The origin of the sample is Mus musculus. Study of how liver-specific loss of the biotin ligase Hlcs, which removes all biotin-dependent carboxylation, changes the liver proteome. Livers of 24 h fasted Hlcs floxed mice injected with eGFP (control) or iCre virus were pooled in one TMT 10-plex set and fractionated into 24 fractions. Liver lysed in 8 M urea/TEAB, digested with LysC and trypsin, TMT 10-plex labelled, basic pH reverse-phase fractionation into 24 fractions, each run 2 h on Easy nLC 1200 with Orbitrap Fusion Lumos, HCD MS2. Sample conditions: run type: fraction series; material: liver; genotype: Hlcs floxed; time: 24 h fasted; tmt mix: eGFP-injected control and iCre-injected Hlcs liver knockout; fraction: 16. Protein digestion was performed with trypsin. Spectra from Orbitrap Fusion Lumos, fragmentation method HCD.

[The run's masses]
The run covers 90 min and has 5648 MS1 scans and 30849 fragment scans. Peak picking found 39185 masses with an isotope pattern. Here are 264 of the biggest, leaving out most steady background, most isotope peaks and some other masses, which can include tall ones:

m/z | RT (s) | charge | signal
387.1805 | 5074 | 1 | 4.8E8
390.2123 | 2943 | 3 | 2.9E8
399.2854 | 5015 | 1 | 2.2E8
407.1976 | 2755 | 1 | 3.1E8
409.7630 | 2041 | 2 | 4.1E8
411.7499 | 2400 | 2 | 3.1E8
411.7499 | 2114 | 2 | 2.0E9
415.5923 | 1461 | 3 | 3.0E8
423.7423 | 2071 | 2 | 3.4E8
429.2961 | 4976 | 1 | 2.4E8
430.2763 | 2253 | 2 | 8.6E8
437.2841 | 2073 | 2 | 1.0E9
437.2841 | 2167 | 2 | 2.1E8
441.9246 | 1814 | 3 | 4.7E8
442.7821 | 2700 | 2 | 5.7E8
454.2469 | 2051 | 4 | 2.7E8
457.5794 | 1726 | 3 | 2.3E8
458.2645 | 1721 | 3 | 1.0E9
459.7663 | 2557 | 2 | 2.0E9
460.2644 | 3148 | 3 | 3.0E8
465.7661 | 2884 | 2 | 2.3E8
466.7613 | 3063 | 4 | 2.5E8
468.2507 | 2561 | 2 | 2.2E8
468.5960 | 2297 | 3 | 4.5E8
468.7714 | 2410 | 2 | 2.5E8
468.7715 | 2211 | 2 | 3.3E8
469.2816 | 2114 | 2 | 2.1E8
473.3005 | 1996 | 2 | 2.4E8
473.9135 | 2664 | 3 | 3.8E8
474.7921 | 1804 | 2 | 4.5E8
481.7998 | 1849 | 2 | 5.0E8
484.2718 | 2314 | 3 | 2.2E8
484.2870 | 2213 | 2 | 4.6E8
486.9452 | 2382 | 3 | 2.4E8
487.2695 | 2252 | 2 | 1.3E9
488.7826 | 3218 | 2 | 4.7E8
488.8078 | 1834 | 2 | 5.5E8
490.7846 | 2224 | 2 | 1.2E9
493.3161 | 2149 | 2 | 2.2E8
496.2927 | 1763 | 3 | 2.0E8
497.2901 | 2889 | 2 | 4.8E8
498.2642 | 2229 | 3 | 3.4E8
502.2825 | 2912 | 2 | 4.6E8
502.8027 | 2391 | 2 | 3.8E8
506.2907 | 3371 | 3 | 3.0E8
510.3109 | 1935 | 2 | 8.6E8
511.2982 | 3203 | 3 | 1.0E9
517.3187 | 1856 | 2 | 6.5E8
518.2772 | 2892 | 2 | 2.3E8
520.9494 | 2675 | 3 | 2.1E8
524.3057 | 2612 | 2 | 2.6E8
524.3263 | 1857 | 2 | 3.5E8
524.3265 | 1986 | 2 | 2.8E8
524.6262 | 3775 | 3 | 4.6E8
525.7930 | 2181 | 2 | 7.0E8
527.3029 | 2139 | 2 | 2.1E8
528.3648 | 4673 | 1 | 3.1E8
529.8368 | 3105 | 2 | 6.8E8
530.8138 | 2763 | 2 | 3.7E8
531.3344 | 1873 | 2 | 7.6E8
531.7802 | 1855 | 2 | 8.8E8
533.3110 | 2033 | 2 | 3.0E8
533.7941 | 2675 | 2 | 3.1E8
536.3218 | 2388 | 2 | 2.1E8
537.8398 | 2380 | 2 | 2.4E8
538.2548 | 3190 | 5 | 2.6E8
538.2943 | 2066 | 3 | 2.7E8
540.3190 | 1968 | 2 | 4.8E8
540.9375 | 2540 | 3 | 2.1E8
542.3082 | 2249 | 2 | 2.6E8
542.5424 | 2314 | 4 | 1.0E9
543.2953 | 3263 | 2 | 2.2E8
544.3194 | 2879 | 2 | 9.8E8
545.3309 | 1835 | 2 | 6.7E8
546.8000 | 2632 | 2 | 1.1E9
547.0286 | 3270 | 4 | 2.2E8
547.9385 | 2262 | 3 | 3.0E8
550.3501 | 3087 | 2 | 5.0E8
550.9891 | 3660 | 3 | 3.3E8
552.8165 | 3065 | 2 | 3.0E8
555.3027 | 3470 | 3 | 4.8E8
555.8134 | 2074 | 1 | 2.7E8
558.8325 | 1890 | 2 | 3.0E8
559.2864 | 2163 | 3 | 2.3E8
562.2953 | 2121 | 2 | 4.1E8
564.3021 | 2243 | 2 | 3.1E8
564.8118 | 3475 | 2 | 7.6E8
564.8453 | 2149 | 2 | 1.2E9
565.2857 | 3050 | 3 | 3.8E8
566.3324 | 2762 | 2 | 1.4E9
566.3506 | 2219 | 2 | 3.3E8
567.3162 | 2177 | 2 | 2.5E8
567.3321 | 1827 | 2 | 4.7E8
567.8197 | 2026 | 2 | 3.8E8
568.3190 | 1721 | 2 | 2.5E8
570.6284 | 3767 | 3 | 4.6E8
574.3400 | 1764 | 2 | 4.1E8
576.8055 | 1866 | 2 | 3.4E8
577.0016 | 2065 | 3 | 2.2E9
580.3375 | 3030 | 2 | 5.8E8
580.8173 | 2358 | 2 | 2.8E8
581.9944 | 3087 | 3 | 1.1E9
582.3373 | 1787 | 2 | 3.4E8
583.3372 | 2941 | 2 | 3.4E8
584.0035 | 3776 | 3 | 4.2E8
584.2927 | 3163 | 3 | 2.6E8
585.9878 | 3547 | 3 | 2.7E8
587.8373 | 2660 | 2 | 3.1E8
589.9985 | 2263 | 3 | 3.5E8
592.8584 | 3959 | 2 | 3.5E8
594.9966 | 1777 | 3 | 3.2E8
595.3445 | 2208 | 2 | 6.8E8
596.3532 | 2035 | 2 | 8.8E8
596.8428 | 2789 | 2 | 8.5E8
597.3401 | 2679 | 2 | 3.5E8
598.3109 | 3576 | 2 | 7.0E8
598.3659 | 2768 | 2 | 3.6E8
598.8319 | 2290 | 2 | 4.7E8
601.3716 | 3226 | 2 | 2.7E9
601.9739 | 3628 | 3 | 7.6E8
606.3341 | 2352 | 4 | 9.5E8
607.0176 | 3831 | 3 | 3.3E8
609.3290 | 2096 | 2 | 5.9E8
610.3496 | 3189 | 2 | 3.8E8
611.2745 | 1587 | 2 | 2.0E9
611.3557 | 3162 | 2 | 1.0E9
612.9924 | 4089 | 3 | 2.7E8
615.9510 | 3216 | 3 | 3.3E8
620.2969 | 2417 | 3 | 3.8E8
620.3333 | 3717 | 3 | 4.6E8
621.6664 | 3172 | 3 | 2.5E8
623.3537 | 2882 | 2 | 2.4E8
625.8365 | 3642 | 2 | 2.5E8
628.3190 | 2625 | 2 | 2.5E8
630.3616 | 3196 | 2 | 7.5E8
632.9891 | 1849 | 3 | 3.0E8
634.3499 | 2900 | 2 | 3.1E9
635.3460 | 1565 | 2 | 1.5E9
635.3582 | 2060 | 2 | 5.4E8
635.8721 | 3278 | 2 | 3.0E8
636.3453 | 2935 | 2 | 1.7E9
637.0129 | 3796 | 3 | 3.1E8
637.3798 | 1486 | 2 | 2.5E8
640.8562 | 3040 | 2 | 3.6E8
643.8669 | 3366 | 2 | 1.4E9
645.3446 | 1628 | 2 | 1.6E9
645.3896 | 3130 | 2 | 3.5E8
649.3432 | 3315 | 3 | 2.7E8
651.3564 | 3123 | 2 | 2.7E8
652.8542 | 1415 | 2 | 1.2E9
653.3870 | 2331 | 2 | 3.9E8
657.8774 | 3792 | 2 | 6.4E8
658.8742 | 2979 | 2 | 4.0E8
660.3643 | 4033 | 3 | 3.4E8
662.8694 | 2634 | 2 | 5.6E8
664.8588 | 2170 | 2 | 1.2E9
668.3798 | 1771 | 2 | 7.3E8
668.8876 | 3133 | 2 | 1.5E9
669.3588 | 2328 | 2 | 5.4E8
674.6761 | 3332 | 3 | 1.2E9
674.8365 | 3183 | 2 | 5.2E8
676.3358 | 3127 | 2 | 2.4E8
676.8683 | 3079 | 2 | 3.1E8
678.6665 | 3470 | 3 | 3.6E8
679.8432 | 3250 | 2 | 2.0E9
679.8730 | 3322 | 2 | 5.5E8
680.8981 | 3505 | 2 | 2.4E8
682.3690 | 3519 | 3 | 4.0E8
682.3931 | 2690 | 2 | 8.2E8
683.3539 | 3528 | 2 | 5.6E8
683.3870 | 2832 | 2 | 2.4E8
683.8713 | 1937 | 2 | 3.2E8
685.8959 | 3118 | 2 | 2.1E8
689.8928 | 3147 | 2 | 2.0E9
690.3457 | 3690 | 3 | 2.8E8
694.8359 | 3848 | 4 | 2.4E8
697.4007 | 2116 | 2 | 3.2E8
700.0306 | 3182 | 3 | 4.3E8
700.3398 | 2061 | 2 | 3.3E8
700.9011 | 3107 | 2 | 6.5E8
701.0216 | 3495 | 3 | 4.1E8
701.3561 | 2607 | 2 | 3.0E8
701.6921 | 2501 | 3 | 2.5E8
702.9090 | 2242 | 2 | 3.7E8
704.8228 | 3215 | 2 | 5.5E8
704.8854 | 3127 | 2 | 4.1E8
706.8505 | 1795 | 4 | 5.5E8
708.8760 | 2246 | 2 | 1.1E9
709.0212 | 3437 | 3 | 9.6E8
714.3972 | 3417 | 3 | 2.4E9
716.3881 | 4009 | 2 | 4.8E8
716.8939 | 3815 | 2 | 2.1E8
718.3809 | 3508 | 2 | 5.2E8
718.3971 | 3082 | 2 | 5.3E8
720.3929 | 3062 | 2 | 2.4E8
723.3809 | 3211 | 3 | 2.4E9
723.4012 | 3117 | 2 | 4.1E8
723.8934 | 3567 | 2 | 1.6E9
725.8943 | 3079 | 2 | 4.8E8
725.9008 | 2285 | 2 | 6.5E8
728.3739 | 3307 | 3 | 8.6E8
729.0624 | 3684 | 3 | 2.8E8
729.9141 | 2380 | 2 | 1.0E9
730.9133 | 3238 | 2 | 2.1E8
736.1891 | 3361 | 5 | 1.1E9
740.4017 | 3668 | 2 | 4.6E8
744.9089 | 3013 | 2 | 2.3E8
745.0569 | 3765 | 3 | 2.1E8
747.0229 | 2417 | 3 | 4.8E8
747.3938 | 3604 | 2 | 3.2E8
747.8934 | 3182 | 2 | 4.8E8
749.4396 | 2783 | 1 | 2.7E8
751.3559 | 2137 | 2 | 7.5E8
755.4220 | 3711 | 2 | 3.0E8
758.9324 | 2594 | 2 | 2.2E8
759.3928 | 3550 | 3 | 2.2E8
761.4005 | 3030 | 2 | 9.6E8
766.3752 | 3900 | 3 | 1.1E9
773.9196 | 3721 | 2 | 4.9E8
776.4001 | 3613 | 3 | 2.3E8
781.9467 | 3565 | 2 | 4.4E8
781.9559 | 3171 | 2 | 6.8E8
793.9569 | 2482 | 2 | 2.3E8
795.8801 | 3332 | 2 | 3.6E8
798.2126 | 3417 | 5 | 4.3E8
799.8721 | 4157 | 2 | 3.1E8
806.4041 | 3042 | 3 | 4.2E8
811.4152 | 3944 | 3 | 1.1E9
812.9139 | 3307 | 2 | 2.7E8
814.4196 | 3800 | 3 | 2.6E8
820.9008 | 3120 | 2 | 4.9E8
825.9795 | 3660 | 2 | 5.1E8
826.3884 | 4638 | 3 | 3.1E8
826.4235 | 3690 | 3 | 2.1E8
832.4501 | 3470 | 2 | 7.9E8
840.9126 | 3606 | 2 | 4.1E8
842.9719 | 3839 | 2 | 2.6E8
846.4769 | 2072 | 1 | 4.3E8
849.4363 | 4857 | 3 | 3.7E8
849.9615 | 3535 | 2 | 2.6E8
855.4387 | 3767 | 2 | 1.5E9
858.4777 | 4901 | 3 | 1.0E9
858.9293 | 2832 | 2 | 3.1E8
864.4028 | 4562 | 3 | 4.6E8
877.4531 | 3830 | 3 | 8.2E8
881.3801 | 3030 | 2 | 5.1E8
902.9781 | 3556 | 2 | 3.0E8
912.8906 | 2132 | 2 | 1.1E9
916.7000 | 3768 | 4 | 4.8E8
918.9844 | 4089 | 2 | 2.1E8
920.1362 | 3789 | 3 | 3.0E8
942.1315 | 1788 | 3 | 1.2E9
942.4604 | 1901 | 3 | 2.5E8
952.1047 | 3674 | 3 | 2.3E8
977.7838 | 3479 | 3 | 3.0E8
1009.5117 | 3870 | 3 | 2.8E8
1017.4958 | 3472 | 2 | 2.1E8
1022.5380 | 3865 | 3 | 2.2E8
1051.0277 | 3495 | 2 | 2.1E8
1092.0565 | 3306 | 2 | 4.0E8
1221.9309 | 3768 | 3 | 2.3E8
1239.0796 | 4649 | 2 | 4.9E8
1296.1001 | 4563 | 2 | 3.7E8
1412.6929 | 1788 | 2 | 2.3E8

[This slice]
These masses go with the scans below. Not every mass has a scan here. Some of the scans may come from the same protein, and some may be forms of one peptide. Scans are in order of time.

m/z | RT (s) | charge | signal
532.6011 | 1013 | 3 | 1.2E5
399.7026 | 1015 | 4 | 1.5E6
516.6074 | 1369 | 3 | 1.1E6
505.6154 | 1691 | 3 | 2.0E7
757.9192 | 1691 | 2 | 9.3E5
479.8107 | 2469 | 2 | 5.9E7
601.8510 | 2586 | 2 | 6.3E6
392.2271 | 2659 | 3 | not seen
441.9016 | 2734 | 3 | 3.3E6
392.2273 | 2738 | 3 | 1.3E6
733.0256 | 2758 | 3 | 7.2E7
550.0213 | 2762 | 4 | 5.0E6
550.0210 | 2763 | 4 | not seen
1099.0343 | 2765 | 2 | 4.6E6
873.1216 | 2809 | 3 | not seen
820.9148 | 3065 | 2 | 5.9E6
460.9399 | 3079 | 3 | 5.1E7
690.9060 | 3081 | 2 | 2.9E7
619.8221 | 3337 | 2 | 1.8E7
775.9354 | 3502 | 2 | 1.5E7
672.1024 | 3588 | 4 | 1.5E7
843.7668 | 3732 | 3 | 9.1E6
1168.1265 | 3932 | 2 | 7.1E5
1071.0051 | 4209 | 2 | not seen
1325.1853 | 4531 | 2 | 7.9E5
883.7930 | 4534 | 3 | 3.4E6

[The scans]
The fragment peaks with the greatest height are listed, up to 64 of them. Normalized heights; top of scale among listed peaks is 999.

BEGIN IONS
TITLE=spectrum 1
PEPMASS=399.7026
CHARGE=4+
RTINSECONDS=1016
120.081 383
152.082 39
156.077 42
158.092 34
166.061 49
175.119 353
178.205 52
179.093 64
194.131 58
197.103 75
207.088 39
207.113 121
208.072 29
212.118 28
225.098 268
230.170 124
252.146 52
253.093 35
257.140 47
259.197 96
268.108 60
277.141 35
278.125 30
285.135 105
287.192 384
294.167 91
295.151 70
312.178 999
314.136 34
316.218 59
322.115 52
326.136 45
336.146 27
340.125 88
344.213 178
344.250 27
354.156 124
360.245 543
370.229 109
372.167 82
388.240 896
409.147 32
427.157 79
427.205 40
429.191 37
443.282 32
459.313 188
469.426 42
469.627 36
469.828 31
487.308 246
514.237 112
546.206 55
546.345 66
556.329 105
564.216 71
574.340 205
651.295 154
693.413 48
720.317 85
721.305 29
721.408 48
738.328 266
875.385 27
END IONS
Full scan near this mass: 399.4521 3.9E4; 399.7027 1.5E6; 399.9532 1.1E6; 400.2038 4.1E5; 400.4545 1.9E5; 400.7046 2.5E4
Rank 1: (tmt)-GTVSFHSHSDHR
Estimated confidence: confident, 99%
Source protein: Cold shock domain-containing protein E1 (Csde1, Q91W50)
Fragment ions: y1 (175.119), y2 (312.178), y3 (427.205), y4 (514.237), y5 (651.295), y6 (738.328), y7 (875.385), y9++++ (278.125), b1 (287.192), b2 (388.240), b3 (487.308), b4 (574.340), b5 (721.408), y1-NH3 (158.092), y2-H2O (294.167), y2-NH3 (295.151), y6-H2O (720.317), y6-NH3 (721.305), y7-H2O++ (429.191), b2-H2O (370.229), b4-H2O (556.329), a1 (259.197), a2 (360.245), a3 (459.313), a4 (546.345), a5 (693.413), internal-HS-CO (197.103), internal-HS-H2O (207.088), internal-HS (225.098), internal-DH (253.093), internal-FH-CO (257.140), internal-FH (285.135), internal-HSD-H2O (322.115), internal-HSD (340.125), internal-SFH-H2O (354.156), internal-SFH (372.167), internal-SHSD (427.157), imm(F) (120.081), whole tag (230.170)

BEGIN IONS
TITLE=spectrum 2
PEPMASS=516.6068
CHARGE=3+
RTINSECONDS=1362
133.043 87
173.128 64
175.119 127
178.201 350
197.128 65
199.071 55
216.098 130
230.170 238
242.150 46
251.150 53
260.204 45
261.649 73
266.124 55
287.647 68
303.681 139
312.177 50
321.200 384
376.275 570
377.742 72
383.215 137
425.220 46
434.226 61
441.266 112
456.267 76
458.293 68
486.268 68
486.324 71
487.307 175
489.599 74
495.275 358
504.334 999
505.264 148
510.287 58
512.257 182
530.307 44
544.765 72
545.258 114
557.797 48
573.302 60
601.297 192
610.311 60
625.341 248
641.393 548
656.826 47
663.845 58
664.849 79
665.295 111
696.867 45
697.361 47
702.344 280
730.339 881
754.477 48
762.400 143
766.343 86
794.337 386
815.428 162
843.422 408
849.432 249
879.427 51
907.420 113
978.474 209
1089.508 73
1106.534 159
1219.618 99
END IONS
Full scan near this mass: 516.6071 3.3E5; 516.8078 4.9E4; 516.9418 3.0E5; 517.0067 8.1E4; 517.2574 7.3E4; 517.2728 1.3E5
Rank 1: (tmt)-GM(ox)AC(cam)EIHQK(tmt)
Estimated confidence: confident, 99%
Source protein: Complement component C9 (C9, P06683)
Fragment ions: y1 (376.275), y2 (504.334), y3 (641.393), y3++ (321.200), y4 (754.477), y4++ (377.742), y7++ (557.797), b2 (434.226), b3 (505.264), b4 (665.295), b5 (794.337), b6 (907.420), y2-H2O (486.324), y2-NH3 (487.307), b3-CH4SO (441.266), b4-CH4SO (601.297), b5-CH4SO (730.339), b6-CH4SO (843.422), a5 (766.343), a6 (879.427), prec-CH4SO+++ (495.275), imm(C(cam)) (133.043), whole tag (230.170)

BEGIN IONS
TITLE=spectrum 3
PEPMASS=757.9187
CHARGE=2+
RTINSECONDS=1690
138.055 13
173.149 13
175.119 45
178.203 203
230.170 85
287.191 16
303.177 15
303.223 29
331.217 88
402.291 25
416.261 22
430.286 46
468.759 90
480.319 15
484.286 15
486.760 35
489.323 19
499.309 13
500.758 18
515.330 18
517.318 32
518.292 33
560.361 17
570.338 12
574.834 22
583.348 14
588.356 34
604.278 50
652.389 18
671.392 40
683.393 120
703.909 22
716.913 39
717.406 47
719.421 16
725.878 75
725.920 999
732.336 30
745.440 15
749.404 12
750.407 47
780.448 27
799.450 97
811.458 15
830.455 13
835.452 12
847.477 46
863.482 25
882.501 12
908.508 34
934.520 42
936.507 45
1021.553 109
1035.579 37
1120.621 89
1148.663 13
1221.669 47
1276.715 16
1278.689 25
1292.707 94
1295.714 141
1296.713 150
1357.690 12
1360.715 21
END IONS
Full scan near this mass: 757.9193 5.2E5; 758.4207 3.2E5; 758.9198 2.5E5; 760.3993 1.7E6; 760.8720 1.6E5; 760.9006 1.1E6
Rank 1: (tmt)-TVSAM(ox)QHVLQR
Estimated confidence: fairly confident, 90%
Source protein: Pyridoxal kinase (Pdxk, Q8K183)
Fragment ions: y1 (175.119), y2 (303.177), y3 (416.261), y4 (515.330), y5 (652.389), y6 (780.448), b1 (331.217), b2 (430.286), b3 (517.318), b4 (588.356), b7++ (500.758), y7-CH4SO (863.482), y8-CH4SO (934.520), y9-CH4SO (1021.553), y10-CH4SO (1120.621), b3-H2O (499.309), b5-CH4SO (671.392), b6-CH4SO (799.450), b7-CH4SO (936.507), b8-CH4SO (1035.579), b9-CH4SO (1148.663), b10-CH4SO (1276.715), a1 (303.223), a2 (402.291), a3 (489.323), a4 (560.361), prec-CH4SO++ (725.920), prec-NH3++ (749.404), whole tag (230.170)

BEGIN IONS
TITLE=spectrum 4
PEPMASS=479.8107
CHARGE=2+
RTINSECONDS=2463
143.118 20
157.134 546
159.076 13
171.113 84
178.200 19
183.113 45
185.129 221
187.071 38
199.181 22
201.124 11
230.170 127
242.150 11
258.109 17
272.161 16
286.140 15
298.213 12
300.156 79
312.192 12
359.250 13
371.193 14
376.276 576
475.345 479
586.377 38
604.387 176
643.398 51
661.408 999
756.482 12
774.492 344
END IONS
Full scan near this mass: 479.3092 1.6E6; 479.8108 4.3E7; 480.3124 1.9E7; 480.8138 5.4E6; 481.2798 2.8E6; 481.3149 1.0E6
Rank 1: AILGEVK(tmt)
Estimated confidence: confident, 99%
Source protein: Elongation factor 1-gamma (Eef1g, Q9D8N0)
Fragment ions: y1 (376.276), y2 (475.345), y3 (604.387), y4 (661.408), y5 (774.492), b2 (185.129), b3 (298.213), y1-NH3 (359.250), y3-H2O (586.377), y4-H2O (643.398), y5-H2O (756.482), a2 (157.134), internal-LG-CO (143.118), internal-GE-CO (159.076), internal-LG (171.113), internal-GE (187.071), internal-GEV (286.140), internal-LGE (300.156), whole tag (230.170)

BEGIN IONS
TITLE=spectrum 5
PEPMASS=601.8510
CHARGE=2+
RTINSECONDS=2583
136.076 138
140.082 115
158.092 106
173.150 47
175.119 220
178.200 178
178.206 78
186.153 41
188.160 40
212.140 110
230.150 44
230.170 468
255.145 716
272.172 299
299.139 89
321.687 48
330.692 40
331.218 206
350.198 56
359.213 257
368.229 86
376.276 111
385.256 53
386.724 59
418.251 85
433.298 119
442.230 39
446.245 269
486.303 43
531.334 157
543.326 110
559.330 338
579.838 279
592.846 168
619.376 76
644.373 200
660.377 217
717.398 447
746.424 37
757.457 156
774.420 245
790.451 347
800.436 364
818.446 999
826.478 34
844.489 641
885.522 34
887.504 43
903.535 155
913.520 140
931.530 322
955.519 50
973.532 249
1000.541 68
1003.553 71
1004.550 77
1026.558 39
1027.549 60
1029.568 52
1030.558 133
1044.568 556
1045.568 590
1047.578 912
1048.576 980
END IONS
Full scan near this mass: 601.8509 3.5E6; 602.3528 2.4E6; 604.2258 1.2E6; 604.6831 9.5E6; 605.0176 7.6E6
Rank 1: (tmt)-ESITGTLPR
Estimated confidence: confident, 99%
Source protein: Plasma kallikrein (Klkb1, P26262)
Fragment ions: y1 (175.119), y2 (272.172), y3 (385.256), y4 (486.303), y5 (543.326), y6 (644.373), y7 (757.457), y8 (844.489), b1 (359.213), b2 (446.245), b3 (559.330), b4 (660.377), b5 (717.398), b6 (818.446), b7 (931.530), y1-NH3 (158.092), y2-NH3 (255.145), y3-NH3 (368.229), y8-H2O (826.478), b6-H2O (800.436), b7-H2O (913.520), a1 (331.218), a2 (418.251), a3 (531.334), a6 (790.451), a7 (903.535), prec-H2O++ (592.846), whole tag (230.170)

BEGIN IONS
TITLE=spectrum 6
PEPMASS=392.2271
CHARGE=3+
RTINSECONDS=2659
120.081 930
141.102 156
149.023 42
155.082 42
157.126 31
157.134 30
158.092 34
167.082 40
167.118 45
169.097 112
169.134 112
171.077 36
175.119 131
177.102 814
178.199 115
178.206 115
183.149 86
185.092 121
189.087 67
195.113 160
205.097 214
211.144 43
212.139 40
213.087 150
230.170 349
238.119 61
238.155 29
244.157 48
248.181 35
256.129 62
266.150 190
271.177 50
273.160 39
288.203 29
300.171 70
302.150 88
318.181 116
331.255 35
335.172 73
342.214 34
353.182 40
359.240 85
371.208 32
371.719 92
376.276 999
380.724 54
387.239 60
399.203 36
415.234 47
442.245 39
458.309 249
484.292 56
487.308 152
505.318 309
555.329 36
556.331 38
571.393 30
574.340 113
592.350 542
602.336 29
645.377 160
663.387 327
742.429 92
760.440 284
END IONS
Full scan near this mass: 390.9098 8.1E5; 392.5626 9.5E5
Rank 1: GFLPPASEK(tmt)
Estimated confidence: confident, 99%
Source protein: Betaine--homocysteine S-methyltransferase 1 (Bhmt, O35490) (or a close relative)
Fragment ions: y1 (376.276), y2 (505.318), y3 (592.350), y4 (663.387), y5 (760.440), y5++ (380.724), b2 (205.097), b3 (318.181), b4 (415.234), y2-H2O (487.308), y2-H2O++ (244.157), y3-H2O (574.340), y4-H2O (645.377), y5-H2O (742.429), y5-H2O++ (371.719), b3-H2O (300.171), a2 (177.102), a4 (387.239), internal-PA-CO (141.102), internal-PP-CO (167.118), internal-PA (169.097), internal-LP-CO (183.149), internal-PP (195.113), internal-LP (211.144), internal-PAS-H2O (238.119), internal-PAS (256.129), internal-PPA (266.150), internal-PPAS (353.182), imm(F) (120.081), whole tag (230.170)

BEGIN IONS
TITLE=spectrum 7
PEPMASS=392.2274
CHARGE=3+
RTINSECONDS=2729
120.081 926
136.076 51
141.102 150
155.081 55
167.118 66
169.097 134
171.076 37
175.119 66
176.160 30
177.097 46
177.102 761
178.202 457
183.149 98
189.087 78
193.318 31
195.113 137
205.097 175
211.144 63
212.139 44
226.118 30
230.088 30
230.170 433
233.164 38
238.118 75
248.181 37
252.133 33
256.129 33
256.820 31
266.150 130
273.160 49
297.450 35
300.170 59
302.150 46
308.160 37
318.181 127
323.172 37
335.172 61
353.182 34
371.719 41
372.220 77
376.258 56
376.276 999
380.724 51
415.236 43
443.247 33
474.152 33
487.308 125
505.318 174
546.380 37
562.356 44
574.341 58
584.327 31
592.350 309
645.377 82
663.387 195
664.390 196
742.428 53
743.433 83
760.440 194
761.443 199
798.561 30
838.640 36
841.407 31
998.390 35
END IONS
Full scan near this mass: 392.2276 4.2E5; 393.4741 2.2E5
The same precursor as scan 6. Shared peaks include scan 6's b3, b4, y1, y2, y3, y4, y5 and y5++.
Rank 1: GFLPPASEK(tmt)
Estimated confidence: confident, 99%
Source protein: Betaine--homocysteine S-methyltransferase 1 (Bhmt, O35490) (or a close relative)
Fragment ions: y1 (376.276), y2 (505.318), y3 (592.350), y4 (663.387), y5 (760.440), y5++ (380.724), b2 (205.097), b3 (318.181), b4 (415.236), y2-H2O (487.308), y3-H2O (574.341), y4-H2O (645.377), y5-H2O (742.428), y5-H2O++ (371.719), b3-H2O (300.170), a2 (177.102), internal-PA-CO (141.102), internal-PP-CO (167.118), internal-PA (169.097), internal-LP-CO (183.149), internal-PP (195.113), internal-LP (211.144), internal-PAS-H2O (238.118), internal-PAS (256.129), internal-PPA (266.150), internal-PPAS (353.182), imm(F) (120.081), whole tag (230.170)

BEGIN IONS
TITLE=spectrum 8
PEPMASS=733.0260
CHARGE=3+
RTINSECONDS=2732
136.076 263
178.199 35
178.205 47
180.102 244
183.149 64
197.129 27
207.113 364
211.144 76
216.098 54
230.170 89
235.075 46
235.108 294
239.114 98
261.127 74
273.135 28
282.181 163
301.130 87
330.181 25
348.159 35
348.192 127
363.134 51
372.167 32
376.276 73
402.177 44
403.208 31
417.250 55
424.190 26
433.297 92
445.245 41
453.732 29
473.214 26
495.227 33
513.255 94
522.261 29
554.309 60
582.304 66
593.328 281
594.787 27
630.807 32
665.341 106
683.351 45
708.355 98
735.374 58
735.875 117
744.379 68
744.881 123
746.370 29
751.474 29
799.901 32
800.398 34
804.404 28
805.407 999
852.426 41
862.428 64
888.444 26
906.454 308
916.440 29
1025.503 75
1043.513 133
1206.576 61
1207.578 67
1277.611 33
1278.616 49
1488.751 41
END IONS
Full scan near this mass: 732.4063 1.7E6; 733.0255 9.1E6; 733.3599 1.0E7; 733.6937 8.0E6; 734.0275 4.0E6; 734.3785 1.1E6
Rank 1: AYLM(ox)SQPLAYHTPDC(cam)GK(tmt)
Estimated confidence: confident, 99%
Source protein: Betaine--homocysteine S-methyltransferase 1 (Bhmt, O35490)
Fragment ions: y1 (376.276), y2 (433.297), y3 (593.328), y4 (708.355), y5 (805.407), y5++ (403.208), y6 (906.454), y6++ (453.732), y7 (1043.513), y7++ (522.261), y8 (1206.576), y9 (1277.611), y11++ (744.379), b2 (235.108), b3 (348.192), b4 (495.227), y6-H2O (888.444), y7-H2O (1025.503), y7-H2O++ (513.255), y8-H2O++ (594.787), y11-H2O++ (735.374), y12-NH3++ (799.901), y14-H2O++ (916.440), b3-H2O (330.181), a2 (207.113), internal-PL-CO (183.149), internal-PL (211.144), internal-SQ (216.098), internal-M(ox)S (235.075), internal-HT (239.114), internal-LM(ox) (261.127), internal-YH-CO (273.135), internal-PLA (282.181), internal-YH (301.130), internal-LM(ox)S (348.159), internal-M(ox)SQ (363.134), internal-AYH (372.167), internal-YHT (402.177), internal-YLM(ox) (424.190), internal-PLAY (445.245), internal-AYHT (473.214), internal-PLAYH (582.304), internal-PLAYHT (683.351), imm(Y) (136.076), whole tag (230.170), y12-NH3++ 13C (800.398), y8 13C (1207.578), y9 13C (1278.616)

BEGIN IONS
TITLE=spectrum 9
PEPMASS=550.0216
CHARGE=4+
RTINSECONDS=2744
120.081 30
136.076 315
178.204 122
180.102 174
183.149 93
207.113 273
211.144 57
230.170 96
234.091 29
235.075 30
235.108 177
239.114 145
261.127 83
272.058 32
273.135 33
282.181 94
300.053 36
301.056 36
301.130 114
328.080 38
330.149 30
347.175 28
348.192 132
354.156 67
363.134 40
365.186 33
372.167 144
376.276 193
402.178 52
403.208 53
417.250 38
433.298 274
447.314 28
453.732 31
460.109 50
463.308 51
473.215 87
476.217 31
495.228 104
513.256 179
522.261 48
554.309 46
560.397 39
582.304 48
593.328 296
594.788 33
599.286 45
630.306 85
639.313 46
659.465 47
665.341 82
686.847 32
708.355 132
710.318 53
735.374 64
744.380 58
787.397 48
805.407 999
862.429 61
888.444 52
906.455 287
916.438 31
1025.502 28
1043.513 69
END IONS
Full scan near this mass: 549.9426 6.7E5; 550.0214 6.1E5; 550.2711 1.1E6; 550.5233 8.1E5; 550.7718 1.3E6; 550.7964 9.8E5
The same neutral mass as scan 8, in a different charge state and at about the same time. Shared peaks include that scan's y4, y5, y5++, y6, y6++, y7, y7++ and y11++.
Rank 1: AYLM(ox)SQPLAYHTPDC(cam)GK(tmt)
Estimated confidence: confident, 99%
Source protein: Betaine--homocysteine S-methyltransferase 1 (Bhmt, O35490)
Fragment ions: y1 (376.276), y2 (433.298), y3 (593.328), y4 (708.355), y5 (805.407), y5++ (403.208), y6 (906.455), y6++ (453.732), y7 (1043.513), y7++ (522.261), y9++ (639.313), y11++ (744.380), b2 (235.108), b3 (348.192), b4 (495.228), b6 (710.318), y5-H2O (787.397), y6-H2O (888.444), y7-H2O (1025.502), y7-H2O++ (513.256), y8-H2O++ (594.788), y9-H2O++ (630.306), y10-H2O++ (686.847), y11-H2O++ (735.374), y14-H2O++ (916.438), a2 (207.113), internal-PL-CO (183.149), internal-PL (211.144), internal-M(ox)S (235.075), internal-HT (239.114), internal-LM(ox) (261.127), internal-YH-CO (273.135), internal-PLA (282.181), internal-YH (301.130), internal-M(ox)SQ (363.134), internal-AYH (372.167), internal-YHT (402.178), internal-AYHT (473.215), internal-LM(ox)SQ (476.217), internal-PLAYH (582.304), imm(Y) (136.076), whole tag (230.170)

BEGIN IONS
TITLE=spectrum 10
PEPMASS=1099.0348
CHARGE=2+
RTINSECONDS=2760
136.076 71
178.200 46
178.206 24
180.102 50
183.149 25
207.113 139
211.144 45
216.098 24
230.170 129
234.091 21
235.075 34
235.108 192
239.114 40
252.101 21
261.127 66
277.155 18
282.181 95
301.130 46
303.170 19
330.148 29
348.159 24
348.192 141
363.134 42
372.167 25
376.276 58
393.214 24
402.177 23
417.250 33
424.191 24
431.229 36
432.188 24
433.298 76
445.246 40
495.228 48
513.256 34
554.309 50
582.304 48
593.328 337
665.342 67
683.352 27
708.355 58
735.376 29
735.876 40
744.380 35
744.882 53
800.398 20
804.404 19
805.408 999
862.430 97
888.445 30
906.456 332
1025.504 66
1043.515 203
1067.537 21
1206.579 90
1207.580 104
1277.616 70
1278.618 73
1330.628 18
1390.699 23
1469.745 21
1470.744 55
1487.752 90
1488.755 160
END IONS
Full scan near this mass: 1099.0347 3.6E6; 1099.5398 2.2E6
The same neutral mass as scan 8, at another charge and at about the same time. Recurring here: that scan's y3, y4, y5, y6, y7, y8, y9 and y11++.
Rank 1: AYLM(ox)SQPLAYHTPDC(cam)GK(tmt)
Estimated confidence: confident, 99%
Source protein: Betaine--homocysteine S-methyltransferase 1 (Bhmt, O35490)
Fragment ions: y1 (376.276), y2 (433.298), y3 (593.328), y4 (708.355), y5 (805.408), y6 (906.456), y7 (1043.515), y8 (1206.579), y9 (1277.616), y10 (1390.699), y11 (1487.752), y11++ (744.380), b2 (235.108), b3 (348.192), b4 (495.228), y6-H2O (888.445), y7-H2O (1025.504), y11-H2O (1469.745), y11-H2O++ (735.376), b4-CH4SO (431.229), a2 (207.113), internal-PL-CO (183.149), internal-PL (211.144), internal-SQ (216.098), internal-M(ox)S (235.075), internal-HT (239.114), internal-LM(ox) (261.127), internal-YL (277.155), internal-PLA (282.181), internal-YH (301.130), internal-LM(ox)S-H2O (330.148), internal-LM(ox)S (348.159), internal-M(ox)SQ (363.134), internal-AYH (372.167), internal-YHT (402.177), internal-YLM(ox) (424.191), internal-PLAY (445.246), internal-PLAYH (582.304), internal-PLAYHT (683.352), imm(Y) (136.076), whole tag (230.170), y11-H2O++ 13C (735.876), y11++ 13C (744.882), y8 13C (1207.580), y9 13C (1278.618), y11 13C (1488.755)

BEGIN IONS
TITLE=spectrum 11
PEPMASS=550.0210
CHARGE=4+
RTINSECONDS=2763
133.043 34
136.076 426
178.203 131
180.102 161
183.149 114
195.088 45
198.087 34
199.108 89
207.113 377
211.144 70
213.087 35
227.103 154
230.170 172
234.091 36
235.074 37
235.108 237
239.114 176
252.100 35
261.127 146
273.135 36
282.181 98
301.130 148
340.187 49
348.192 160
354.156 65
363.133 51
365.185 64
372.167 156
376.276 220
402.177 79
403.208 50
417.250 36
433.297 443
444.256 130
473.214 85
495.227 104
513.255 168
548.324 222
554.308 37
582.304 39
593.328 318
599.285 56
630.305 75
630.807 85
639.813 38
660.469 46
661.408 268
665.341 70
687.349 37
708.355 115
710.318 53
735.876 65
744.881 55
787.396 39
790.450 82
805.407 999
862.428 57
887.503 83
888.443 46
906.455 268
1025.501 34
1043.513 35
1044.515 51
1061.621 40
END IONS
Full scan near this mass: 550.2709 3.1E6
Same neutral mass as scan 10, at another charge and at about the same time. Shared peaks include that scan's b4, y1, y2, y3, y4, y5, y6 and y7.
Rank 1: AYLM(ox)SQPLAYHTPDC(cam)GK(tmt)
Estimated confidence: confident, 99%
Source protein: Betaine--homocysteine S-methyltransferase 1 (Bhmt, O35490)
Fragment ions: y1 (376.276), y2 (433.297), y3 (593.328), y4 (708.355), y5 (805.407), y5++ (403.208), y6 (906.455), y7 (1043.513), b2 (235.108), b3 (348.192), b4 (495.227), b6 (710.318), y5-H2O (787.396), y6-H2O (888.443), y7-H2O (1025.501), y7-H2O++ (513.255), y9-H2O++ (630.305), a2 (207.113), internal-PL-CO (183.149), internal-TP (199.108), internal-PL (211.144), internal-PD (213.087), internal-M(ox)S (235.074), internal-HT (239.114), internal-LM(ox) (261.127), internal-YH-CO (273.135), internal-PLA (282.181), internal-YH (301.130), internal-M(ox)SQ (363.133), internal-AYH (372.167), internal-YHT (402.177), internal-AYHT (473.214), internal-PLAYH (582.304), imm(C(cam)) (133.043), imm(Y) (136.076), whole tag (230.170), y9-H2O++ 13C (630.807)

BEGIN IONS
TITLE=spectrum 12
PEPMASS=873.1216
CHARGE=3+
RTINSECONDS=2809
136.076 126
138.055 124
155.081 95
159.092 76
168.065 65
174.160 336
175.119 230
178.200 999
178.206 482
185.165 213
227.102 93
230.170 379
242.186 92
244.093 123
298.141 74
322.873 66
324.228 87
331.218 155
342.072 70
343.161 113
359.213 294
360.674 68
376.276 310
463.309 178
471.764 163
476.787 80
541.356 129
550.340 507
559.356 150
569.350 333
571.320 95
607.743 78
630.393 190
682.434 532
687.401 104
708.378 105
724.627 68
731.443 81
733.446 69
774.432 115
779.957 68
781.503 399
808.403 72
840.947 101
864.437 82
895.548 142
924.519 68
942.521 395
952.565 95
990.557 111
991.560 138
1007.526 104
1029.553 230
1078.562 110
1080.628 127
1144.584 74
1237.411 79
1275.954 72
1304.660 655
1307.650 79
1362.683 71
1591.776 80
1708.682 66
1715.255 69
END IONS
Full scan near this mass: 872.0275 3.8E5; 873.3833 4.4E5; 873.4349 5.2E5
Rank 1: (tmt)-EPIIVNGQETYDSPASHSSK(tmt)
Estimated confidence: confident, 99%
Source protein: Membrane-associated guanylate kinase, WW and PDZ domain-containing protein 1 (Magi1, Q6RHR9)
Fragment ions: y1 (376.276), y2 (463.309), y3 (550.340), y4 (687.401), y5 (774.432), y7 (942.521), y7++ (471.764), y8 (1029.553), y9 (1144.584), y10 (1307.650), b1 (359.213), b3 (569.350), b4 (682.434), b5 (781.503), b6 (895.548), b7 (952.565), b8 (1080.628), y7-H2O (924.519), a1 (331.218), a3 (541.356), internal-PII (324.228), internal-SPAS (343.161), imm(Y) (136.076), whole tag (230.170)

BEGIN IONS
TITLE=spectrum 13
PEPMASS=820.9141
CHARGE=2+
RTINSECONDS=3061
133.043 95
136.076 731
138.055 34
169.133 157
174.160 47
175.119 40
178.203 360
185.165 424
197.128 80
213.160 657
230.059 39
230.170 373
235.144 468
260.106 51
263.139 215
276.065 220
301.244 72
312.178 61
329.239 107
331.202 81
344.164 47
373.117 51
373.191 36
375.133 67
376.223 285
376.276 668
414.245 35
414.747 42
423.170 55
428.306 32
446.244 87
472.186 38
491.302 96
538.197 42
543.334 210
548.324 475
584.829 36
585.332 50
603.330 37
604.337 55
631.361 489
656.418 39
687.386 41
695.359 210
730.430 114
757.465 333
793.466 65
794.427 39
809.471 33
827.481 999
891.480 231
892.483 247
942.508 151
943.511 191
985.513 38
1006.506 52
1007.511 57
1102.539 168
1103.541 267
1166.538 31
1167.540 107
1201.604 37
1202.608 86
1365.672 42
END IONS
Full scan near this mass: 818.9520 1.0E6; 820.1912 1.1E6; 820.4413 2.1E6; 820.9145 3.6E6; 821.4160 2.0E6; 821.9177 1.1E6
Rank 1: LVYVC(cam)DPVM(ox)GDK(tmt)
Estimated confidence: confident, 99%
Source protein: Pyridoxal kinase (Pdxk, Q8K183)
Fragment ions: y1 (376.276), y2 (491.302), y3 (548.324), y4 (695.359), y5 (794.427), y6 (891.480), y6++ (446.244), y7 (1006.506), y8 (1166.538), b2 (213.160), b3 (376.223), y4-CH4SO (631.361), y5-CH4SO (730.430), y6-CH4SO (827.481), y6-CH4SO++ (414.245), y7-CH4SO (942.508), y8-CH4SO (1102.539), y9-CH4SO (1201.604), a2 (185.165), internal-PVM(ox) (344.164), internal-C(cam)DP (373.117), internal-VC(cam)D (375.133), internal-YVC(cam) (423.170), internal-VC(cam)DP (472.186), internal-YVC(cam)D (538.197), imm(C(cam)) (133.043), imm(Y) (136.076), whole tag (230.170), y6 13C (892.483), y7 13C (1007.511)

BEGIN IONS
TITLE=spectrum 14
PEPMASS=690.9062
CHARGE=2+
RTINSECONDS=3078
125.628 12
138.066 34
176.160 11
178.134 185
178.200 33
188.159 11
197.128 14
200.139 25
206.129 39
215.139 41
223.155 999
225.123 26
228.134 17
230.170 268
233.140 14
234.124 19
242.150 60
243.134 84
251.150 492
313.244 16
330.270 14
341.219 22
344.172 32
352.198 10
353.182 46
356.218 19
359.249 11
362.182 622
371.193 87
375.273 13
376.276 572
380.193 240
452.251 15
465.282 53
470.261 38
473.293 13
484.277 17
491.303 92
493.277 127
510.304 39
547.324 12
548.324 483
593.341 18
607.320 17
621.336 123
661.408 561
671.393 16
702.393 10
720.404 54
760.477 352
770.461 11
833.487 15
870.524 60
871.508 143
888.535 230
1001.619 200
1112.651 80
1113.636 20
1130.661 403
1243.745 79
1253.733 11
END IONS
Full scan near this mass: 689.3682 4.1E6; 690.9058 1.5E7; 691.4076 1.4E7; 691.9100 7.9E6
Rank 1: HIEIQVLGDK(tmt)
Estimated confidence: confident, 99%
Source protein: Propionyl-CoA carboxylase alpha chain, mitochondrial (Pcca, Q91ZA3)
Fragment ions: y1 (376.276), y2 (491.303), y3 (548.324), y4 (661.408), y5 (760.477), y6 (888.535), y7 (1001.619), y8 (1130.661), y9 (1243.745), b2 (251.150), b3 (380.193), b4 (493.277), b5 (621.336), b6 (720.404), b7 (833.487), y1-NH3 (359.249), y2-H2O (473.293), y6-H2O (870.524), y6-NH3 (871.508), y8-H2O (1112.651), y8-NH3 (1113.636), b2-H2O (233.140), b3-H2O (362.182), b6-H2O (702.393), a2 (223.155), a3 (352.198), a4 (465.282), a5 (593.341), internal-QV-CO (200.139), internal-IE-CO (215.139), internal-IE-H2O (225.123), internal-QV (228.134), internal-IQ (242.150), internal-IE (243.134), internal-IQV (341.219), internal-EIQ-H2O (353.182), internal-IEI (356.218), internal-EIQ (371.193), internal-EIQV (470.261), internal-IEIQ (484.277), whole tag (230.170)

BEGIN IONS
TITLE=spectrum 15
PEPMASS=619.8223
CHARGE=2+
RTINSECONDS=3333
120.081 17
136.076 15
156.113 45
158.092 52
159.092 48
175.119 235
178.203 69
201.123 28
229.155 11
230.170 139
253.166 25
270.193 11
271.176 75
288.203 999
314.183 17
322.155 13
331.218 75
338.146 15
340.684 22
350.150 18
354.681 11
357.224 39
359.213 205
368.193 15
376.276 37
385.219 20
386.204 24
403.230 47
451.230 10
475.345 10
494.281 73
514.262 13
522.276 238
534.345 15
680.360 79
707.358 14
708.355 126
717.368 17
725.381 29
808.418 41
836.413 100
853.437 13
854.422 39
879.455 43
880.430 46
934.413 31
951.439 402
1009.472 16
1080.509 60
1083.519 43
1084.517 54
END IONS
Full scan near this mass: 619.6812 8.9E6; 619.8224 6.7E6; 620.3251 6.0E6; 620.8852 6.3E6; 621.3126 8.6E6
Rank 1: (tmt)-EYWQN(deam)LR
Estimated confidence: confident, 99%
Source protein: Betaine--homocysteine S-methyltransferase 1 (Bhmt, O35490)
Fragment ions: y1 (175.119), y2 (288.203), y3 (403.230), y5 (717.368), y6 (880.430), b1 (359.213), b2 (522.276), b3 (708.355), b4 (836.413), b5 (951.439), y1-NH3 (158.092), y2-H2O (270.193), y2-NH3 (271.176), y3-H2O (385.219), y3-NH3 (386.204), y4-NH3 (514.262), b5-NH3 (934.413), a1 (331.218), a2 (494.281), a3 (680.360), a4 (808.418), internal-YW-CO (322.155), internal-YW (350.150), imm(Y) (136.076), imm(W) (159.092), whole tag (230.170)

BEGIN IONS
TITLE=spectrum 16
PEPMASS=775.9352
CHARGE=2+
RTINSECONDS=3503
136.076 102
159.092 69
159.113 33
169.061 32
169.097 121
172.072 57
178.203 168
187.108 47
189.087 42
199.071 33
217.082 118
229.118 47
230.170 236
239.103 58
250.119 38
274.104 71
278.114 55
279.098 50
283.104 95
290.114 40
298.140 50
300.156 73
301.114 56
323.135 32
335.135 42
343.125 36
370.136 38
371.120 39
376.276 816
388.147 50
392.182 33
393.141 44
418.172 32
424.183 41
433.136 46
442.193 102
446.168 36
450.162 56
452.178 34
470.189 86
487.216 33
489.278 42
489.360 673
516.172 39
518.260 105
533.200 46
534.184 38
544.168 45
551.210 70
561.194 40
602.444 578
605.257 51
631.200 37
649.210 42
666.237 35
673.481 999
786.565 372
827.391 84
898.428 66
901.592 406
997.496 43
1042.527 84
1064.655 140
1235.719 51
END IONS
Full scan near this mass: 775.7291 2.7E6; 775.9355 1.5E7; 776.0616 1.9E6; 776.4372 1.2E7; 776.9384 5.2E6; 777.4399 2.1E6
Rank 1: VSEGNYDIALIK(tmt)
Estimated confidence: confident, 99%
Source protein: Plasma kallikrein (Klkb1, P26262)
Fragment ions: y1 (376.276), y2 (489.360), y3 (602.444), y4 (673.481), y5 (786.565), y6 (901.592), y7 (1064.655), y9 (1235.719), b2 (187.108), b5 (487.216), b2-H2O (169.097), b3-H2O (298.140), b5-NH3 (470.189), a2 (159.113), internal-GN (172.072), internal-SE-CO (189.087), internal-SE-H2O (199.071), internal-SE (217.082), internal-DI (229.118), internal-NY-CO (250.119), internal-SEG (274.104), internal-NY (278.114), internal-YD (279.098), internal-EGN-H2O (283.104), internal-DIA (300.156), internal-EGN (301.114), internal-GNY (335.135), internal-SEGN (388.147), internal-YDI (392.182), internal-NYD (393.141), internal-GNYD (450.162), imm(Y) (136.076), whole tag (230.170)

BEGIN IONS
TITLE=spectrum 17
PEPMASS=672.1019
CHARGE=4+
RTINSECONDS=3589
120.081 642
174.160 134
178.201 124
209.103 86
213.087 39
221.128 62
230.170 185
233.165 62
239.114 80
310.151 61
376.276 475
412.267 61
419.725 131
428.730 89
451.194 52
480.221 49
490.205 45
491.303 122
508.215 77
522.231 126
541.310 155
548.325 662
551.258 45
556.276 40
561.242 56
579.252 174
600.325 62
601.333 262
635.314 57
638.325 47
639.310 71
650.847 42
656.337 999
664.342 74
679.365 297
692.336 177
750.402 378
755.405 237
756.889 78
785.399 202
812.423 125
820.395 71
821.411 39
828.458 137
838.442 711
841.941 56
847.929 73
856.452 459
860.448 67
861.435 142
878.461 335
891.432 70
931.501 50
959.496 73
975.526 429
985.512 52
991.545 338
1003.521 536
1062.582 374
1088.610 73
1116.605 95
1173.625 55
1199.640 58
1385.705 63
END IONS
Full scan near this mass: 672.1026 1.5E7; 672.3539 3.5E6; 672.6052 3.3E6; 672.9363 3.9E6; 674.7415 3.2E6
Rank 1: RLAAEDVTFIGPDTHAIQAMGDK(tmt)
Estimated confidence: confident, 99%
Source protein: Propionyl-CoA carboxylase alpha chain, mitochondrial (Pcca, Q91ZA3)
Fragment ions: y1 (376.276), y2 (491.303), y3 (548.325), y4 (679.365), y5 (750.402), y6 (878.461), y7 (991.545), y8 (1062.582), y9 (1199.640), y9++ (600.325), y10++ (650.847), y12++ (756.889), y13++ (785.399), y14++ (841.941), b4 (412.267), b5 (541.310), b6 (656.337), b7 (755.405), b8 (856.452), b8++ (428.730), b9 (1003.521), b10 (1116.605), b11 (1173.625), b13 (1385.705), b16++ (847.929), y6-H2O (860.448), y6-NH3 (861.435), b6-H2O (638.325), b6-NH3 (639.310), b8-H2O (838.442), b8-H2O++ (419.725), b9-H2O (985.512), b18-H2O++ (959.496), a8 (828.458), a9 (975.526), a10 (1088.610), internal-HA (209.103), internal-PD (213.087), internal-TH (239.114), internal-THA (310.151), internal-PDTH (451.194), internal-PDTHA (522.231), internal-PDTHAI (635.314), imm(F) (120.081), whole tag (230.170)

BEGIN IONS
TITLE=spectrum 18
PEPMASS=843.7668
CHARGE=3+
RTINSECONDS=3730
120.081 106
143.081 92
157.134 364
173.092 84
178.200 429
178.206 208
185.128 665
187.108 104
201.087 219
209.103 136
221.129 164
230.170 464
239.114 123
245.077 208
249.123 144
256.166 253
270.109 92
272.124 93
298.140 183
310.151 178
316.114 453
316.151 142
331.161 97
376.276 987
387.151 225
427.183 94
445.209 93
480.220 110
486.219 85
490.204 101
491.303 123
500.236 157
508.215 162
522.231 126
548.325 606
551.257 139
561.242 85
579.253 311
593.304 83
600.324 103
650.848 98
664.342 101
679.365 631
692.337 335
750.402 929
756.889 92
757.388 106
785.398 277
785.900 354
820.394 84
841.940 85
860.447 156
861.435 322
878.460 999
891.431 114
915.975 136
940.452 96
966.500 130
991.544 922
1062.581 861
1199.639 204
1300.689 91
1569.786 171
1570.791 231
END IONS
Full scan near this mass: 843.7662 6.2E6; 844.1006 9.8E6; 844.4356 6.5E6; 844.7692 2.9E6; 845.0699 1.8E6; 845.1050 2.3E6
Compared with scan 17, the neutral mass is about 156.10 Da lighter. Recurring here: scan 17's y7, y8, y9, y9++, y10++, y12++, y13++ and y14++. Moved by the same mass: that scan's b4 to 256.166 (b3 here), b6 to 500.236 (b5 here).
Rank 1: LAAEDVTFIGPDTHAIQAMGDK(tmt)
Estimated confidence: confident, 99%
Source protein: Propionyl-CoA carboxylase alpha chain, mitochondrial (Pcca, Q91ZA3)
Fragment ions: y1 (376.276), y2 (491.303), y3 (548.325), y4 (679.365), y5 (750.402), y6 (878.460), y7 (991.544), y8 (1062.581), y9 (1199.639), y9++ (600.324), y10 (1300.689), y10++ (650.848), y12++ (756.889), y13 (1569.786), y13++ (785.398), y14++ (841.940), b2 (185.128), b3 (256.166), b5 (500.236), y6-H2O (860.447), y6-NH3 (861.435), a2 (157.134), internal-AA (143.081), internal-AE-CO (173.092), internal-AE (201.087), internal-HA (209.103), internal-TF-CO (221.129), internal-TH (239.114), internal-ED (245.077), internal-TF (249.123), internal-GPD (270.109), internal-AAE (272.124), internal-DVT-H2O (298.140), internal-THA (310.151), internal-AED (316.114), internal-DVT (316.151), internal-AAED (387.151), internal-PDTHA (522.231), imm(F) (120.081), whole tag (230.170), y12++ 13C (757.388), y13++ 13C (785.900), y13 13C (1570.791)

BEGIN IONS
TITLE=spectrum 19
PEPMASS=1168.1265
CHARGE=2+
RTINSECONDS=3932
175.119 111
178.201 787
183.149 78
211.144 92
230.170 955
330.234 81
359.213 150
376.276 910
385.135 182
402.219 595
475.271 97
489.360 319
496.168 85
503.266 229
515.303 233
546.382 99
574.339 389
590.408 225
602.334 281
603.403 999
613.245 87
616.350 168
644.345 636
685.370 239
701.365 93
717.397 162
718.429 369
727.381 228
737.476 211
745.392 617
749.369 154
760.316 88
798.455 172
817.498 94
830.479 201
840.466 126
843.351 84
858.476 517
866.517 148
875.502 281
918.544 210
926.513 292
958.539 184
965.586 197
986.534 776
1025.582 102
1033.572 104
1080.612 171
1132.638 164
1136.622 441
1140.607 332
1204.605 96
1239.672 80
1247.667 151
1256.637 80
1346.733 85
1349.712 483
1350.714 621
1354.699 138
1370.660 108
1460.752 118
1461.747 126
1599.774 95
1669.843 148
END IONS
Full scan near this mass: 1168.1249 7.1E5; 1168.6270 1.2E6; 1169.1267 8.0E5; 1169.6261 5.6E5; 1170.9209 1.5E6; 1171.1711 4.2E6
Rank 1: (tmt)-GDLETLQPGDDVEFTIK(tmt)
Estimated confidence: confident, 99%
Source protein: Cold shock domain-containing protein E1 (Csde1, Q91W50)
Fragment ions: y1 (376.276), y2 (489.360), y3 (590.408), y4 (737.476), y5 (866.517), y6 (965.586), y7 (1080.612), y10 (1349.712), b2 (402.219), b3 (515.303), b4 (644.345), b5 (745.392), b6 (858.476), b7 (986.534), b9 (1140.607), b11 (1370.660), y11-NH3 (1460.752), b5-H2O (727.381), b6-H2O (840.466), a4 (616.350), a5 (717.397), a6 (830.479), a7 (958.539), internal-PGDD (385.135), internal-PGDDVE (613.245), whole tag (230.170), y10 13C (1350.714), y11-NH3 13C (1461.747)

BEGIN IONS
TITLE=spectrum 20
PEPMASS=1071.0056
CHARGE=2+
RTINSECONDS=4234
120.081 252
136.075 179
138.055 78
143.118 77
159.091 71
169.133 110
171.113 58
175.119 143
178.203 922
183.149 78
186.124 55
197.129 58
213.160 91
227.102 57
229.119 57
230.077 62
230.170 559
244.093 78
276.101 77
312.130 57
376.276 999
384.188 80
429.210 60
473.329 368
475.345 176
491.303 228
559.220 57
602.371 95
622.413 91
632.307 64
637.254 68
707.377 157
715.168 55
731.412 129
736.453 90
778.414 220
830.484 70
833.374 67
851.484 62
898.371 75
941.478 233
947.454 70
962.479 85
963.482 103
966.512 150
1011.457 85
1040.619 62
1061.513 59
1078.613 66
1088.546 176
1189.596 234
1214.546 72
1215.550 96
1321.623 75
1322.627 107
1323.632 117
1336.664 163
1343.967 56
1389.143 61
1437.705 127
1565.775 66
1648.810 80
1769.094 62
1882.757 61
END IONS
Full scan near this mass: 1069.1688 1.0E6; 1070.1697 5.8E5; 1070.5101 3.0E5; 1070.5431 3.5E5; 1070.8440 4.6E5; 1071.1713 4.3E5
Rank 1: AGSNVM(ox)QTFTFYASEDK(tmt)
Estimated confidence: confident, 99%
Source protein: Betaine--homocysteine S-methyltransferase 1 (Bhmt, O35490)
Fragment ions: y1 (376.276), y2 (491.303), y4 (707.377), y5 (778.414), y6 (941.478), y7 (1088.546), y8 (1189.596), y9 (1336.664), y10 (1437.705), y11 (1565.775), b5 (429.210), y12-CH4SO (1648.810), b4-H2O (312.130), b6-NH3 (559.220), imm(F) (120.081), imm(Y) (136.075), whole tag (230.170)

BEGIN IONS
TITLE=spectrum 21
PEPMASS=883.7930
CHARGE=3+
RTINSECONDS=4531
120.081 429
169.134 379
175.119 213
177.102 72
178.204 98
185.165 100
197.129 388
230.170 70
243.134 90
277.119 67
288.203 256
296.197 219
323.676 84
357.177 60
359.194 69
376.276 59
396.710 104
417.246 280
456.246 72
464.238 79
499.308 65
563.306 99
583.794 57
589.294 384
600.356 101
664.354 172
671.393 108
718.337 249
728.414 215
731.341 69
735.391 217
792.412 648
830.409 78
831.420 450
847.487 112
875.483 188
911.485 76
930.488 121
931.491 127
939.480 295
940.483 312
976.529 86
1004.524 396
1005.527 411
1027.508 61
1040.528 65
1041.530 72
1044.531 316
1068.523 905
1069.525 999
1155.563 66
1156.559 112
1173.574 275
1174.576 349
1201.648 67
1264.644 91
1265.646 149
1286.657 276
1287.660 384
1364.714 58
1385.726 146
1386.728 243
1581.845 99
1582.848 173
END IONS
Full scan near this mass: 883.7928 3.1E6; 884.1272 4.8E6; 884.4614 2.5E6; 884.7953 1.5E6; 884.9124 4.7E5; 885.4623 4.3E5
Rank 1: (tmt)-SM(ox)VTAGFEPVVIENVLEGDELR
Estimated confidence: confident, 99%
Source protein: O-phosphoseryl-tRNA(Sec) selenium transferase (Sepsecs, Q6P6M7)
Fragment ions: y1 (175.119), y2 (288.203), y3 (417.246), y5 (589.294), y6 (718.337), y7 (831.420), y8 (930.488), y9 (1044.531), y10 (1173.574), y11 (1286.657), y12 (1385.726), y14 (1581.845), b2 (464.238), b3 (563.306), b4 (664.354), b5 (735.391), b6 (792.412), b7 (939.480), b8 (1068.523), b10 (1264.644), y9-NH3 (1027.508), y10-H2O (1155.563), b3-CH4SO (499.308), b4-CH4SO (600.356), b5-CH4SO (671.393), b6-CH4SO (728.414), b7-CH4SO (875.483), b8-CH4SO (1004.524), a7 (911.485), a8 (1040.528), internal-PV-CO (169.134), internal-PV (197.129), internal-IE (243.134), internal-FE (277.119), internal-PVV (296.197), internal-IEN (357.177), internal-VIEN (456.246), imm(F) (120.081), whole tag (230.170), y8 13C (931.491), b7 13C (940.483), b8-CH4SO 13C (1005.527), a8 13C (1041.530), b8 13C (1069.525), y10 13C (1174.576), y11 13C (1287.660), y12 13C (1386.728), y14 13C (1582.848)

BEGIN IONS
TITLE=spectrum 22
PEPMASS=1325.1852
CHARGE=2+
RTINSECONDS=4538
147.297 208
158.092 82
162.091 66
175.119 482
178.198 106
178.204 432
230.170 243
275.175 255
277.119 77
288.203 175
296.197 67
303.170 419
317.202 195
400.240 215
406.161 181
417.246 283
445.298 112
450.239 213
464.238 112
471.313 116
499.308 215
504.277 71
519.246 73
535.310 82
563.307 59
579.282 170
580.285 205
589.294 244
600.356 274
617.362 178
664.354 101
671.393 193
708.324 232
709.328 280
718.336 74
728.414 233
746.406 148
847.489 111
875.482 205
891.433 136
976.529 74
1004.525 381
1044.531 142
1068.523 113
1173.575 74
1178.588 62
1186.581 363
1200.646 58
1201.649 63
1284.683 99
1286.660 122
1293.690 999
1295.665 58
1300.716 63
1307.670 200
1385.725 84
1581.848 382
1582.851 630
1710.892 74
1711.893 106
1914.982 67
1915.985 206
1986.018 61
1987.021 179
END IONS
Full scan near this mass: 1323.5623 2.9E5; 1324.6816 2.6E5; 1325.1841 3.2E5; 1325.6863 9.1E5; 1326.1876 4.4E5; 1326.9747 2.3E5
The same neutral mass as scan 21, in a different charge state and at about the same time. Shared peaks include scan 21's y3, y5, y6, y9, y10, y11, y12 and y14.
Rank 1: (tmt)-SM(ox)VTAGFEPVVIENVLEGDELR
Estimated confidence: confident, 99%
Source protein: O-phosphoseryl-tRNA(Sec) selenium transferase (Sepsecs, Q6P6M7)
Fragment ions: y1 (175.119), y2 (288.203), y3 (417.246), y5 (589.294), y6 (718.336), y9 (1044.531), y10 (1173.575), y11 (1286.660), y12 (1385.725), y14 (1581.848), y15 (1710.892), y17 (1914.982), y18 (1986.018), b1 (317.202), b2 (464.238), b3 (563.307), b4 (664.354), b8 (1068.523), y1-NH3 (158.092), b2-CH4SO (400.240), b3-CH4SO (499.308), b4-CH4SO (600.356), b5-CH4SO (671.393), b6-CH4SO (728.414), b7-CH4SO (875.482), b8-CH4SO (1004.525), b10-CH4SO (1200.646), a3 (535.310), internal-PVV (296.197), whole tag (230.170), b10-CH4SO 13C (1201.649), y14 13C (1582.851), y15 13C (1711.893)

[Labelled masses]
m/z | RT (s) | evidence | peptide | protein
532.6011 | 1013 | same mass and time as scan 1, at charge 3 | (tmt)-GTVSFHSHSDHR | Csde1
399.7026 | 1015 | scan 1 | (tmt)-GTVSFHSHSDHR | Csde1
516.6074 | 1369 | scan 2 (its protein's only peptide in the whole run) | (tmt)-GM(ox)AC(cam)EIHQK(tmt) | C9 (rests on one peptide)
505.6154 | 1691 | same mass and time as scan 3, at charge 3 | (tmt)-TVSAM(ox)QHVLQR | Pdxk
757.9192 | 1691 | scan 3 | (tmt)-TVSAM(ox)QHVLQR | Pdxk
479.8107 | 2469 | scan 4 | AILGEVK(tmt) | Eef1g
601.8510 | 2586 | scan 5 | (tmt)-ESITGTLPR | Klkb1
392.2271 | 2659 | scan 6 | GFLPPASEK(tmt) | Bhmt (or a close relative)
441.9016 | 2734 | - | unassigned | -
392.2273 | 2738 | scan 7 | GFLPPASEK(tmt) | Bhmt (or a close relative)
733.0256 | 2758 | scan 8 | AYLM(ox)SQPLAYHTPDC(cam)GK(tmt) | Bhmt
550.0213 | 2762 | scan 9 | AYLM(ox)SQPLAYHTPDC(cam)GK(tmt) | Bhmt
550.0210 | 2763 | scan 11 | AYLM(ox)SQPLAYHTPDC(cam)GK(tmt) | Bhmt
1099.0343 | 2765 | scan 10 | AYLM(ox)SQPLAYHTPDC(cam)GK(tmt) | Bhmt
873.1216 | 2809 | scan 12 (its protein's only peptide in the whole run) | (tmt)-EPIIVNGQETYDSPASHSSK(tmt) | Magi1 (rests on one peptide)
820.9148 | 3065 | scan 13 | LVYVC(cam)DPVM(ox)GDK(tmt) | Pdxk
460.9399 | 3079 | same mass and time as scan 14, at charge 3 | HIEIQVLGDK(tmt) | Pcca
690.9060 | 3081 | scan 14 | HIEIQVLGDK(tmt) | Pcca
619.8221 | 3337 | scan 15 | (tmt)-EYWQN(deam)LR | Bhmt
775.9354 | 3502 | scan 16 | VSEGNYDIALIK(tmt) | Klkb1
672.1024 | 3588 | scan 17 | RLAAEDVTFIGPDTHAIQAMGDK(tmt) | Pcca
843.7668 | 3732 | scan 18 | LAAEDVTFIGPDTHAIQAMGDK(tmt) | Pcca
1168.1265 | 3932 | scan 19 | (tmt)-GDLETLQPGDDVEFTIK(tmt) | Csde1
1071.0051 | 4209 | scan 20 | AGSNVM(ox)QTFTFYASEDK(tmt) | Bhmt
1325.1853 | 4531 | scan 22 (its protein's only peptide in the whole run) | (tmt)-SM(ox)VTAGFEPVVIENVLEGDELR | Sepsecs (rests on one peptide)
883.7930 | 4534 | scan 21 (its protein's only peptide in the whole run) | (tmt)-SM(ox)VTAGFEPVVIENVLEGDELR | Sepsecs (rests on one peptide)

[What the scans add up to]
- Scans 1 and 19: 2 peptides of Cold shock domain-containing protein E1 (Csde1, Q91W50). These scans cover residues 218-234 and 416-427 of its 798 residues.
- Scans 3 and 13: 2 peptides of Pyridoxal kinase (Pdxk, Q8K183). These scans cover residues 108-119 and 259-269 of its 312 residues.
- Scans 5 and 16: 2 peptides of Plasma kallikrein (Klkb1, P26262). These scans cover residues 81-89 and 477-488 of its 638 residues.
- Scans 6, 7, 8, 9, 10, 11, 15 and 20: 4 peptides of Betaine--homocysteine S-methyltransferase 1 (Bhmt, O35490). These scans cover residues 66-82, 242-258, 319-327 and 350-356 of its 407 residues. 1 of the peptides could also come from a close relative.
- Scans 14, 17 and 18: 3 peptides of Propionyl-CoA carboxylase alpha chain, mitochondrial (Pcca, Q91ZA3). These scans cover residues 151-173 and 265-274 of its 724 residues.